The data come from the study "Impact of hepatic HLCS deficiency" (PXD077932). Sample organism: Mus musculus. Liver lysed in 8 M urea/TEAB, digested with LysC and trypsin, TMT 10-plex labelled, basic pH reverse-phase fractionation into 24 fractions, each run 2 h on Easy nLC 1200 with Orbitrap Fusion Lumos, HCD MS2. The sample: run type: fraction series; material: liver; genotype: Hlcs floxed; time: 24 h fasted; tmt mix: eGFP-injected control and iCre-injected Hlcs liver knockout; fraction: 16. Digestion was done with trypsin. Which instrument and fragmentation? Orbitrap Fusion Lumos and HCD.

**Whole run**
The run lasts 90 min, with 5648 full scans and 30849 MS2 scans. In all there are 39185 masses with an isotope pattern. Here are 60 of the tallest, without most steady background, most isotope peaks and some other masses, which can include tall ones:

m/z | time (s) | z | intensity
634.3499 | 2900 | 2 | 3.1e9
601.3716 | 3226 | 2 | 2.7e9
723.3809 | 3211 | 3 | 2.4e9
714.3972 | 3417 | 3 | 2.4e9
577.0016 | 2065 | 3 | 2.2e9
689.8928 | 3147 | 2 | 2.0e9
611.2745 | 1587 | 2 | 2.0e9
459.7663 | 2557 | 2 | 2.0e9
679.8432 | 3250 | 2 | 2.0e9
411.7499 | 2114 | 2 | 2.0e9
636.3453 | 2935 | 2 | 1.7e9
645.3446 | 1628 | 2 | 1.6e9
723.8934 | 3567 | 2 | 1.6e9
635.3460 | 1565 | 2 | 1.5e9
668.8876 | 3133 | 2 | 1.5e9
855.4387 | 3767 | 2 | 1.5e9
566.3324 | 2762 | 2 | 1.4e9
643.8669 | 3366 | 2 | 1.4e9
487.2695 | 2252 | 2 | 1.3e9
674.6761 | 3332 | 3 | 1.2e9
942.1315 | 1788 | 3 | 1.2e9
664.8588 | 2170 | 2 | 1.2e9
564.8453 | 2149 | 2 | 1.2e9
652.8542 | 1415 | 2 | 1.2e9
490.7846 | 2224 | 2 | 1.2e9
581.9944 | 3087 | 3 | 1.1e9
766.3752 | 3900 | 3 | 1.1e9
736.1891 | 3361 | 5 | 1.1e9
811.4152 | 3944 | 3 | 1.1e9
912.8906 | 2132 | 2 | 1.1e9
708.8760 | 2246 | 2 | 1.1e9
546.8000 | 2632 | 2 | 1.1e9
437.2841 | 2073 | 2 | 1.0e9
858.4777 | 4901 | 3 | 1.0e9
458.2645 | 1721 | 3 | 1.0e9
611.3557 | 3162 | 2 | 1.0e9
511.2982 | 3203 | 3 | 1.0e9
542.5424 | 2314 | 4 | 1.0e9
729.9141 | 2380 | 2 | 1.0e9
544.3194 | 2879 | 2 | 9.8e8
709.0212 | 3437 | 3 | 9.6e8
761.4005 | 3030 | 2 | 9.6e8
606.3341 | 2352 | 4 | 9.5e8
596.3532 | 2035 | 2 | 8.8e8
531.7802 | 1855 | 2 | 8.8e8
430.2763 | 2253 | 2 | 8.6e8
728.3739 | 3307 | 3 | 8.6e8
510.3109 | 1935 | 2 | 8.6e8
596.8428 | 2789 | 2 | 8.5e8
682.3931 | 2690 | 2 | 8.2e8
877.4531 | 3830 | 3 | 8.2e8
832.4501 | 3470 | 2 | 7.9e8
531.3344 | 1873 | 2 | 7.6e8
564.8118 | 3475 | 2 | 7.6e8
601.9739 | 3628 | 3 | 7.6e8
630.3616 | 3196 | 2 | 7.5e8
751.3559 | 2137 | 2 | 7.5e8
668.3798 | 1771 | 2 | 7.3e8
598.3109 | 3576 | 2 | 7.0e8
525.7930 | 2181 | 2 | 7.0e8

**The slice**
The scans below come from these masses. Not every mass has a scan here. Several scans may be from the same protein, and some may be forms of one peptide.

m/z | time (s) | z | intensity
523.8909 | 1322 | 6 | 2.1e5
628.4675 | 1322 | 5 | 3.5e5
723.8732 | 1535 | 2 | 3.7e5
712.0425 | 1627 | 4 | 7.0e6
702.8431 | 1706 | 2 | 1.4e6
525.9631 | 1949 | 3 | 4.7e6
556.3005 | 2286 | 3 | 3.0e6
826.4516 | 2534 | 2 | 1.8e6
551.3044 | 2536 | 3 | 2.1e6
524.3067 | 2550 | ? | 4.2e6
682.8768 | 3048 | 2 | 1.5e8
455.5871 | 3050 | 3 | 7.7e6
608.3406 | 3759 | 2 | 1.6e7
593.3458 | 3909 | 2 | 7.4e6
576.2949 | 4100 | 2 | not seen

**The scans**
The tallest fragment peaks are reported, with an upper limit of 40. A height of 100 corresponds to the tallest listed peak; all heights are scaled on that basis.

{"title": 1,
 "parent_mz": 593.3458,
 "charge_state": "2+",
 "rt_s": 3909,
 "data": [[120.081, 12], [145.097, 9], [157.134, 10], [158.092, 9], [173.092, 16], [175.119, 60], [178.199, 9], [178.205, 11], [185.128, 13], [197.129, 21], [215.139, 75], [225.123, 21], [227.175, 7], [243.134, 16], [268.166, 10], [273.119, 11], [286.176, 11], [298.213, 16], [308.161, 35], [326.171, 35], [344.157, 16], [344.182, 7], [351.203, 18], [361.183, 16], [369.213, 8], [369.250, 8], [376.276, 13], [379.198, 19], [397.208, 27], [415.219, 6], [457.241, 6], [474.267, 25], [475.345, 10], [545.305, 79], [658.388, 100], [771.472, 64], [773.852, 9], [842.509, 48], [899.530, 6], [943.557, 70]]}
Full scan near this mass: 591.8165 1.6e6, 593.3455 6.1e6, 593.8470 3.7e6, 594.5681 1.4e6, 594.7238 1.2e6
Annotation: 175.12: y1+, 361.18: y3+, 474.27: y4+, 545.31: y5+, 658.39: y6+, 771.47: y7+, 842.51: y8+, 943.56: y9+, 243.13: b2+, 344.18: b3+, 415.22: b4+, 158.09: y1-NH3+, 273.12: y2-NH3+, 344.16: y3-NH3+, 457.24: y4-NH3+, 225.12: b2-H2O+, 326.17: b3-H2O+, 397.21: b4-H2O+, 215.14: a2+, 145.10: internal-TA-CO, 157.13: internal-AL-CO, 173.09: internal-TA, 185.13: internal-AL, 227.18: internal-LL, 268.17: internal-LTA-H2O, 286.18: internal-LTA, 298.21: internal-ALL, 369.25: internal-ALLA
Top hit: ELTALLAIADR [confident, 99%]
Protein: Apolipoprotein L 9b (Apol9b, Q8C7I4)

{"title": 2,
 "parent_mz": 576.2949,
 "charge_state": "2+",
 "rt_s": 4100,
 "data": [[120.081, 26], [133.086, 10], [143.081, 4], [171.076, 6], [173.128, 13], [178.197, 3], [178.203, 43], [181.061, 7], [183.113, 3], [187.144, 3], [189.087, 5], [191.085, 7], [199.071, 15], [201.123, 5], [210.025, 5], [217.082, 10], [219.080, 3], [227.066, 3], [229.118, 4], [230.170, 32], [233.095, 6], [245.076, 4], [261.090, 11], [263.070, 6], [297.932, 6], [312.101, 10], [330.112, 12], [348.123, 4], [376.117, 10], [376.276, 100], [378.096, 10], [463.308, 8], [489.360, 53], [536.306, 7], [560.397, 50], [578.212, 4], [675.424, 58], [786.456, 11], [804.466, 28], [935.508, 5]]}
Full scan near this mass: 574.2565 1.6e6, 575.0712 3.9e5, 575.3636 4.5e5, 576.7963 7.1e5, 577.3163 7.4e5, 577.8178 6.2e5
Annotation: 376.28: y1+, 560.40: y3+, 675.42: y4+, 804.47: y5+, 261.09: b2+, 348.12: b3+, 786.46: y5-H2O+, 330.11: b3-H2O+, 233.10: a2+, 189.09: internal-SE-CO, 199.07: internal-SE-H2O, 201.12: internal-DI-CO, 217.08: internal-SE, 227.07: internal-ED-H2O, 229.12: internal-DI, 245.08: internal-ED, 230.17: cleaved tag
Top hit: (+42.01)-M(+15.99)ASEDIAK(+229.16) [leaning, 65%]; else (+42.01)-M(+15.99)ASEDAIK(+229.16) [doubtful, 5%]
Protein: Ran GTPase-activating protein 1 (Rangap1, P46061), if the peptide is right

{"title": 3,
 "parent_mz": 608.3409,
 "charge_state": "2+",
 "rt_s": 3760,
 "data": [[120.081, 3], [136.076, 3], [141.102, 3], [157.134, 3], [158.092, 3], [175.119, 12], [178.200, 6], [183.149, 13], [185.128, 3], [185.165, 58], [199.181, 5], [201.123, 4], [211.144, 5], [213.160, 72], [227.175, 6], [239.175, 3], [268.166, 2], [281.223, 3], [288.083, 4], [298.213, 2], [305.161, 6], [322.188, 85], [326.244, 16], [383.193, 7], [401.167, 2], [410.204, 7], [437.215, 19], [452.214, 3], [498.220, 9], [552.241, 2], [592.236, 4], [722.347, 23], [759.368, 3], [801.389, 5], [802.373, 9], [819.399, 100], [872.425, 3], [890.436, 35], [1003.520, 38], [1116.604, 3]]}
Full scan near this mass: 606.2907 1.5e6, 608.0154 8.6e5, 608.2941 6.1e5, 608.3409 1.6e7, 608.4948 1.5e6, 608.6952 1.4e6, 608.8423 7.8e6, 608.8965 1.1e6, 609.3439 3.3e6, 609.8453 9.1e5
Annotation: 175.12: y1+, 322.19: y2+, 437.22: y3+, 552.24: y4+, 722.35: y6+, 819.40: y7+, 410.20: y7++, 890.44: y8+, 1003.52: y9+, 1116.60: y10+, 213.16: b2+, 326.24: b3+, 158.09: y1-NH3+, 305.16: y2-NH3+, 592.24: y5-NH3+, 801.39: y7-H2O+, 802.37: y7-NH3+, 872.43: y8-H2O+, 185.17: a2+, 157.13: internal-LA-CO, 183.15: internal-PL-CO, 185.13: internal-LA, 199.18: internal-LL-CO, 211.14: internal-PL, 227.18: internal-LL, 268.17: internal-PLG, 288.08: internal-GDD, 298.21: internal-LLA, 383.19: internal-PLGD, 401.17: internal-LGDD, 498.22: internal-PLGDD, 120.08: imm F
Top hit: VLLAPLGDDFR [confident, 99%]
Protein: Alpha-mannosidase 2 (Man2a1, P27046)

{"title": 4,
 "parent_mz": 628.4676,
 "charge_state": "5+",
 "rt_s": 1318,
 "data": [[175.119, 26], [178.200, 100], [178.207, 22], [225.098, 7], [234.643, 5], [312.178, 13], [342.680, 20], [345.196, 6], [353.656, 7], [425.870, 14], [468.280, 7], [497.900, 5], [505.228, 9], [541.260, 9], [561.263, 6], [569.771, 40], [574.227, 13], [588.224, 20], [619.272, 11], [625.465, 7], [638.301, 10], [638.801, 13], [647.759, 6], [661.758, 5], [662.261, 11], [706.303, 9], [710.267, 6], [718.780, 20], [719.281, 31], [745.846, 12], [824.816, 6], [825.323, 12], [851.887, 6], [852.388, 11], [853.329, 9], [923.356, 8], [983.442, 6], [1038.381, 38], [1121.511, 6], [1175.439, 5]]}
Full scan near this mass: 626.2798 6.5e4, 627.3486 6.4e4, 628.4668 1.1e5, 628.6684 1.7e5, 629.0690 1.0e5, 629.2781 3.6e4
Annotation: 175.12: y1+, 312.18: y2+, 468.28: y3+, 234.64: y3++, 342.68: y5++, 541.26: y9++, 569.77: y10++, 638.30: y11++, 425.87: y11+++, 745.85: y14++, 851.89: y16++, 345.20: b1+, 505.23: b2+, 619.27: b3+, 706.30: b4+, 923.36: b6+, 1038.38: b7+, 1175.44: b8+, 588.22: b8++, 661.76: b9++, 718.78: b10++, 824.82: b12++, 853.33: b13++, 1121.51: y10-NH3+, 561.26: y10-NH3++, 710.27: b10-NH3++, 225.10: internal-SH, 638.80: y11++ M+1, 719.28: b10++ M+1, 825.32: b12++ M+1, 852.39: y16++ M+1
Top hit: (+229.16)-DC(+57.02)NSC(+57.02)GDHFNPDGASHGGPQDTDRHR [confident, 99%]
Protein: Copper chaperone for superoxide dismutase (Ccs, Q9WU84)

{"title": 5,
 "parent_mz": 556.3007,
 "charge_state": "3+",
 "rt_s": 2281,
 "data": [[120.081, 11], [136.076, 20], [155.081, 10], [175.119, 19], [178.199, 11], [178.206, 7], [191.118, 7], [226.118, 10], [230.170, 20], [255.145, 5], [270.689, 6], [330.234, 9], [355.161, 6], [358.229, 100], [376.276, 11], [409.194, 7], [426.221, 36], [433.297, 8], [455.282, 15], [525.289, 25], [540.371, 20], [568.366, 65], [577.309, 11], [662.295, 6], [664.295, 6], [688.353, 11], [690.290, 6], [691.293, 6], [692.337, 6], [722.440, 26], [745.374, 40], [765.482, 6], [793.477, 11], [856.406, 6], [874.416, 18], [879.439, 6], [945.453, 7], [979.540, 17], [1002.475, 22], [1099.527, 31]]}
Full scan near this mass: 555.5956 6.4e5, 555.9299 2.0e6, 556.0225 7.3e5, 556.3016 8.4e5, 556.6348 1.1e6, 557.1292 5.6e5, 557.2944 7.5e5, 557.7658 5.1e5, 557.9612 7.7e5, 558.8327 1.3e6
Annotation: 175.12: y1+, 426.22: y4+, 525.29: y5+, 688.35: y6+, 745.37: y7+, 874.42: y8+, 945.45: y9+, 1002.48: y10+, 1099.53: y11+, 358.23: b1+, 455.28: b2+, 568.37: b3+, 722.44: b5+, 793.48: b6+, 979.54: b8+, 409.19: y4-NH3+, 856.41: y8-H2O+, 330.23: a1+, 540.37: a3+, 765.48: a6+, 155.08: internal-PG, 226.12: internal-PGA, 355.16: internal-PGAE, 136.08: imm Y, 230.17: cleaved tag
Top hit: (+229.16)-QPLPGAEGYVGGHR [confident, 99%]
Protein: Testis-expressed protein 2 (Tex2, Q6ZPJ0)

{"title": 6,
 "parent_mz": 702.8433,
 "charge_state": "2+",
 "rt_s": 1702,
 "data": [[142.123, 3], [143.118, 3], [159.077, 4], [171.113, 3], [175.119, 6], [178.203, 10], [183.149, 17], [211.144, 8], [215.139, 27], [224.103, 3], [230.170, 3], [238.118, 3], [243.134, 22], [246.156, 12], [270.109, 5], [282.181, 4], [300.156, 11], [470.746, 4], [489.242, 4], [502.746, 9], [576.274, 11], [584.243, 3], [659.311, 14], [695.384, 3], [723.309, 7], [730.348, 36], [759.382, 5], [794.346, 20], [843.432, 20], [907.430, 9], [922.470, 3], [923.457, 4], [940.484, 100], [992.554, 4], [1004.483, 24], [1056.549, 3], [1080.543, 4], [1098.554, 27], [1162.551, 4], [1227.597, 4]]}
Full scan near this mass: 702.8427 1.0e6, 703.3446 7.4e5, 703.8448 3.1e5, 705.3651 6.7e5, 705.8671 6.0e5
Annotation: 175.12: y1+, 246.16: y2+, 489.24: y4+, 576.27: y5+, 723.31: y6+, 794.35: y7+, 907.43: y8+, 1004.48: y9+, 502.75: y9++, 1162.55: y11+, 243.13: b2+, 300.16: b3+, 659.31: y6-CH4SO+, 730.35: y7-CH4SO+, 843.43: y8-CH4SO+, 940.48: y9-CH4SO+, 470.75: y9-CH4SO++, 1098.55: y11-CH4SO+, 1227.60: y12-CH4SO+, 215.14: a2+, 282.18: internal-PLA
Top hit: LEGTPLAM(+15.99)SNEAR [confident, 99%]
Protein: Apolipoprotein L 9b (Apol9b, Q8C7I4)

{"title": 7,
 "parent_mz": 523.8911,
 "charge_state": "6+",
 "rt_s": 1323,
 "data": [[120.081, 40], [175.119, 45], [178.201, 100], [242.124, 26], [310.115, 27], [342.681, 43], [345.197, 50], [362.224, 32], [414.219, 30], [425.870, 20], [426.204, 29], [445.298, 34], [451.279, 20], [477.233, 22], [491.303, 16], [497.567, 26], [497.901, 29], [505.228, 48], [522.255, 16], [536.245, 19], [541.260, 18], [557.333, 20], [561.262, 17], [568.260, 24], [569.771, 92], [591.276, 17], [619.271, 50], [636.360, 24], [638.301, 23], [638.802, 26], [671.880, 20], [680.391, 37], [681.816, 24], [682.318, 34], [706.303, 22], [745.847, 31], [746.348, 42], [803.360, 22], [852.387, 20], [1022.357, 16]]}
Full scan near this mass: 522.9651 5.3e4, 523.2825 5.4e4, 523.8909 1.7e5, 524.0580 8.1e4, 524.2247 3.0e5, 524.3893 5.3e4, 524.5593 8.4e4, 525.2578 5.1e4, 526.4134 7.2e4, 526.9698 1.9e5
The same neutral mass as scan 4, in a different charge state and at about the same time. Shared peaks include scan 4's b4+, y1+, y5++, y9++, y10++, y11++, y11+++ and y14++.
Annotation: 175.12: y1+, 342.68: y5++, 541.26: y9++, 569.77: y10++, 638.30: y11++, 425.87: y11+++, 681.82: y12++, 745.85: y14++, 497.57: y14+++, 803.36: y15++, 568.26: y16+++, 345.20: b1+, 505.23: b2+, 619.27: b3+, 706.30: b4+, 561.26: y10-NH3++, 477.23: a2+, 591.28: a3+, 310.12: internal-GDH, 120.08: imm F, 426.20: y11+++ M+1, 497.90: y14+++ M+1, 638.80: y11++ M+1, 682.32: y12++ M+1, 746.35: y14++ M+1
Top hit: (+229.16)-DC(+57.02)NSC(+57.02)GDHFNPDGASHGGPQDTDRHR [confident, 99%]
Protein: Copper chaperone for superoxide dismutase (Ccs, Q9WU84)

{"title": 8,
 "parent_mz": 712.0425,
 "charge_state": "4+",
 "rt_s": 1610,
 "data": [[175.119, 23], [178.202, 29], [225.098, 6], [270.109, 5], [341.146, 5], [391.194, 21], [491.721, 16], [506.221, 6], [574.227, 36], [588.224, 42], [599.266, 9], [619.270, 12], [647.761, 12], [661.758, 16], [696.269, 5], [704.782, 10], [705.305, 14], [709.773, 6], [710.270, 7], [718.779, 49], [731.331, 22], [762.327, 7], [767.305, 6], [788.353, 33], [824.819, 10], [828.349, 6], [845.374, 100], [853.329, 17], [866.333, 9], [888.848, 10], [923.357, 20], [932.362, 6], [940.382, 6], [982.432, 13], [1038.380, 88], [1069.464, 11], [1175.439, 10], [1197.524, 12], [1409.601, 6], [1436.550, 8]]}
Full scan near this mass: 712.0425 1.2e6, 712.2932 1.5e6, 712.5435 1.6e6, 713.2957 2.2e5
Relative to scan 4, this peptide measures about 293.16 Da lighter. Recurring here: scan 4's b7+, b8+, b8++, b9++, b10++, b12++, b13++ and y1+. Moved by the same mass, divided by the ion's charge: that scan's y11++ to 491.72 (y9++ here), y14++ to 599.27 (y12++ here), y16++ to 705.31 (y14++ here).
Annotation: 175.12: y1+, 391.19: y3+, 506.22: y4+, 731.33: y6+, 788.35: y7+, 845.37: y8+, 982.43: y9+, 491.72: y9++, 1069.46: y10+, 1197.52: y12+, 599.27: y12++, 1409.60: y14+, 705.31: y14++, 762.33: y15++, 619.27: b3+, 866.33: b5+, 923.36: b6+, 1038.38: b7+, 1175.44: b8+, 588.22: b8++, 661.76: b9++, 1436.55: b10+, 718.78: b10++, 767.31: b11++, 824.82: b12++, 853.33: b13++, 888.85: b14++, 932.36: b15++, 828.35: y8-NH3+, 709.77: b10-H2O++, 710.27: b10-NH3++, 225.10: internal-SH, 270.11: internal-PDG, 341.15: internal-PQD
Top hit: (+229.16)-DC(+57.02)NSC(+57.02)GDHFNPDGASHGGPQDTDR [confident, 99%]
Protein: Copper chaperone for superoxide dismutase (Ccs, Q9WU84)

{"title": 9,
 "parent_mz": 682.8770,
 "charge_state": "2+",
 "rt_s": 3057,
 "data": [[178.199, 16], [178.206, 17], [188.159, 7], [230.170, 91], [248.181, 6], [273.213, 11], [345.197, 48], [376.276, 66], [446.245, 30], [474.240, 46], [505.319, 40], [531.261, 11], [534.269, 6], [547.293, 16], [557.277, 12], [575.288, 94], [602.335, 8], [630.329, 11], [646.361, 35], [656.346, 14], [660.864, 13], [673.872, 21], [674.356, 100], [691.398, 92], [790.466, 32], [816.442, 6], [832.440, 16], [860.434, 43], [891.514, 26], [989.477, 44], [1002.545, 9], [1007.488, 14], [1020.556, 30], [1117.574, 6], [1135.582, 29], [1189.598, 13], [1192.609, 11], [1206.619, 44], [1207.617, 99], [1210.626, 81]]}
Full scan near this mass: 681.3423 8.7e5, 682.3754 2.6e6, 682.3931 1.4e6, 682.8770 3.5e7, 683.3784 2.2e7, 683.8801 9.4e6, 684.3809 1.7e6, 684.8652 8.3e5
Annotation: 376.28: y1+, 505.32: y2+, 691.40: y3+, 790.47: y4+, 891.51: y5+, 1020.56: y6+, 345.20: b1+, 474.24: b2+, 575.29: b3+, 674.36: b4+, 860.43: b5+, 989.48: b6+, 1002.55: y6-H2O+, 557.28: b3-H2O+, 656.35: b4-H2O+, 446.25: a2+, 547.29: a3+, 646.36: a4+, 832.44: a5+, 673.87: parent-H2O++, 230.17: cleaved tag
Top hit: (+229.16)-DETVWEK(+229.16) [fairly confident, 90%]

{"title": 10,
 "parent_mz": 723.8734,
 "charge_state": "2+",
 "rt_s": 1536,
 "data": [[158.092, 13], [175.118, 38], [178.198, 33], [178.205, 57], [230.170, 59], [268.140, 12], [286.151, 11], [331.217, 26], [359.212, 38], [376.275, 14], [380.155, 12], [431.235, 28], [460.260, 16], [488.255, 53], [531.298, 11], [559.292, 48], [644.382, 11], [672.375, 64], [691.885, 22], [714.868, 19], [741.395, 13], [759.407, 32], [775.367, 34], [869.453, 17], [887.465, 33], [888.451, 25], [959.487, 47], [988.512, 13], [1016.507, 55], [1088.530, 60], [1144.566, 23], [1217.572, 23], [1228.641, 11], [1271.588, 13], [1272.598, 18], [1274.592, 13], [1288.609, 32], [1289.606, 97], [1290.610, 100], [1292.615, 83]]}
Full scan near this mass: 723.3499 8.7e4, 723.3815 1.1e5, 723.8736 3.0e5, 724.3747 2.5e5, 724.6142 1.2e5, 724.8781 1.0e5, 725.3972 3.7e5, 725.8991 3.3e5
Annotation: 175.12: y1+, 431.24: y3+, 775.37: y6+, 888.45: y7+, 959.49: y8+, 1088.53: y9+, 359.21: b1+, 488.26: b2+, 559.29: b3+, 672.38: b4+, 759.41: b5+, 887.47: b6+, 1016.51: b7+, 1144.57: b8+, 158.09: y1-NH3+, 286.15: y2-NH3+, 741.40: b5-H2O+, 869.45: b6-H2O+, 331.22: a1+, 460.26: a2+, 531.30: a3+, 644.38: a4+, 988.51: a7+, 714.87: parent-H2O++, 230.17: cleaved tag
Top hit: (+229.16)-EEALSQEQQR [confident, 99%]
Protein: Huntingtin-interacting protein 1-related protein (Hip1r, Q9JKY5)

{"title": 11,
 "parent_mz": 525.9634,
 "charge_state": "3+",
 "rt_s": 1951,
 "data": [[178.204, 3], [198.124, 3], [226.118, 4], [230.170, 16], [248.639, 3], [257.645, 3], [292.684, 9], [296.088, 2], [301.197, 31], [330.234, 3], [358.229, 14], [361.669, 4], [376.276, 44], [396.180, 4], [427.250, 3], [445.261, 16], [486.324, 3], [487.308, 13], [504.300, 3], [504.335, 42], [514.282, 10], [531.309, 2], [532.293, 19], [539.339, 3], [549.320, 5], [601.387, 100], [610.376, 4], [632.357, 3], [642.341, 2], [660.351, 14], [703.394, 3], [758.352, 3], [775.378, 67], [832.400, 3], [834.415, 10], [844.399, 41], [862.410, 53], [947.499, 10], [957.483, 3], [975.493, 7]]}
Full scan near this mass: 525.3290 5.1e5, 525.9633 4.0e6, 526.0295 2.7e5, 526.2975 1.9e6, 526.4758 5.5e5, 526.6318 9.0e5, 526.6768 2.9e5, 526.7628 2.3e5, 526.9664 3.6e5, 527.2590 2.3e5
Annotation: 376.28: y1+, 504.34: y2+, 601.39: y3+, 301.20: y3++, 358.23: b1+, 445.26: b2+, 532.29: b3+, 660.35: b4+, 775.38: b5+, 862.41: b6+, 975.49: b7+, 486.32: y2-H2O+, 487.31: y2-NH3+, 292.68: y3-NH3++, 427.25: b2-H2O+, 514.28: b3-H2O+, 642.34: b4-H2O+, 758.35: b5-NH3+, 844.40: b6-H2O+, 957.48: b7-H2O+, 330.23: a1+, 504.30: a3+, 632.36: a4+, 834.42: a6+, 947.50: a7+, 198.12: internal-PQ-CO, 226.12: internal-PQ, 230.17: cleaved tag
Top hit: (+229.16)-QSSQDSLPQK(+229.16) [confident, 99%]
Protein: Alpha-mannosidase 2 (Man2a1, P27046)

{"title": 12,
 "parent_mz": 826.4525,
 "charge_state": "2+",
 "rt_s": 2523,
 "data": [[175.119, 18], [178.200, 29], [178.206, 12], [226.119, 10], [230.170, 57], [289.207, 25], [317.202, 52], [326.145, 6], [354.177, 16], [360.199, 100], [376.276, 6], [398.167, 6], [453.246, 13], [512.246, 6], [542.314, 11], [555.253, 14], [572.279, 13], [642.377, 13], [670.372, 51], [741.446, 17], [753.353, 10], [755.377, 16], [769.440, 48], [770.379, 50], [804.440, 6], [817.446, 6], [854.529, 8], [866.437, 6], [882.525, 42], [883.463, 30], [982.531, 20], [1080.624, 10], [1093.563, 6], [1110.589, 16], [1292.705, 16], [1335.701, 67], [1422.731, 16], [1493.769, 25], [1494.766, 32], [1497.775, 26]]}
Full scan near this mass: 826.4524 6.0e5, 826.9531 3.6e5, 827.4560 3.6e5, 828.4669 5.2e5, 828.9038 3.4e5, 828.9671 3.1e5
Annotation: 175.12: y1+, 360.20: y3+, 572.28: y5+, 770.38: y7+, 883.46: y8+, 982.53: y9+, 1110.59: y10+, 1335.70: y12+, 317.20: b1+, 542.31: b3+, 670.37: b4+, 769.44: b5+, 882.53: b6+, 1080.62: b8+, 1292.71: b10+, 555.25: y5-NH3+, 753.35: y7-NH3+, 866.44: y8-NH3+, 1093.56: y10-NH3+, 289.21: a1+, 642.38: a4+, 741.45: a5+, 854.53: a6+, 817.45: parent-H2O++, 226.12: internal-PQ, 354.18: internal-PQQ, 398.17: internal-PDGQ, 453.25: internal-PQQV, 230.17: cleaved tag
Top hit: (+229.16)-SPQQVLPTPDGQR [confident, 99%]
Protein: NADPH:adrenodoxin oxidoreductase, mitochondrial (Fdxr, Q61578)

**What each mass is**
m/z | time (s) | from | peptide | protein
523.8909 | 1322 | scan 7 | (+229.16)-DC(+57.02)NSC(+57.02)GDHFNPDGASHGGPQDTDRHR | Ccs
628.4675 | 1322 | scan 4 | (+229.16)-DC(+57.02)NSC(+57.02)GDHFNPDGASHGGPQDTDRHR | Ccs
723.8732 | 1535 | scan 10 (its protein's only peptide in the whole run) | (+229.16)-EEALSQEQQR | Hip1r (rests on one peptide)
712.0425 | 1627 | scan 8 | (+229.16)-DC(+57.02)NSC(+57.02)GDHFNPDGASHGGPQDTDR | Ccs
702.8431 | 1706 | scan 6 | LEGTPLAM(+15.99)SNEAR | Apol9b
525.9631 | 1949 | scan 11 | (+229.16)-QSSQDSLPQK(+229.16) | Man2a1
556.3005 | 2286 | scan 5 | (+229.16)-QPLPGAEGYVGGHR | Tex2
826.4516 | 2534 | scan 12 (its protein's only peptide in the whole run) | (+229.16)-SPQQVLPTPDGQR | Fdxr (rests on one peptide)
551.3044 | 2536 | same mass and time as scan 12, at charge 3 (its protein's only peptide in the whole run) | (+229.16)-SPQQVLPTPDGQR | Fdxr (rests on one peptide)
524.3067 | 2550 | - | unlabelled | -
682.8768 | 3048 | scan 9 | (+229.16)-DETVWEK(+229.16) | -
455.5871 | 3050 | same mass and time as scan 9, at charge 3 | (+229.16)-DETVWEK(+229.16) | -
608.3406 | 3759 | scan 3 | VLLAPLGDDFR | Man2a1
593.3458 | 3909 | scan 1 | ELTALLAIADR | Apol9b
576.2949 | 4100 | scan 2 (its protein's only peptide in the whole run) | (+42.01)-M(+15.99)ASEDIAK(+229.16) (uncertain) | Rangap1, if the peptide is right (rests on one peptide)

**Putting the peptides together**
- Scans 1 and 6: 2 peptides of Apolipoprotein L 9b (Apol9b, Q8C7I4). These scans cover residues 40-50 and 240-252 of its 310 residues.
- Scans 3 and 11: 2 peptides of Alpha-mannosidase 2 (Man2a1, P27046). These scans cover residues 417-427 and 628-637 of its 1150 residues.
- Scans 4, 7 and 8: 2 peptides of Copper chaperone for superoxide dismutase (Ccs, Q9WU84). These scans cover residues 140-165 of its 274 residues.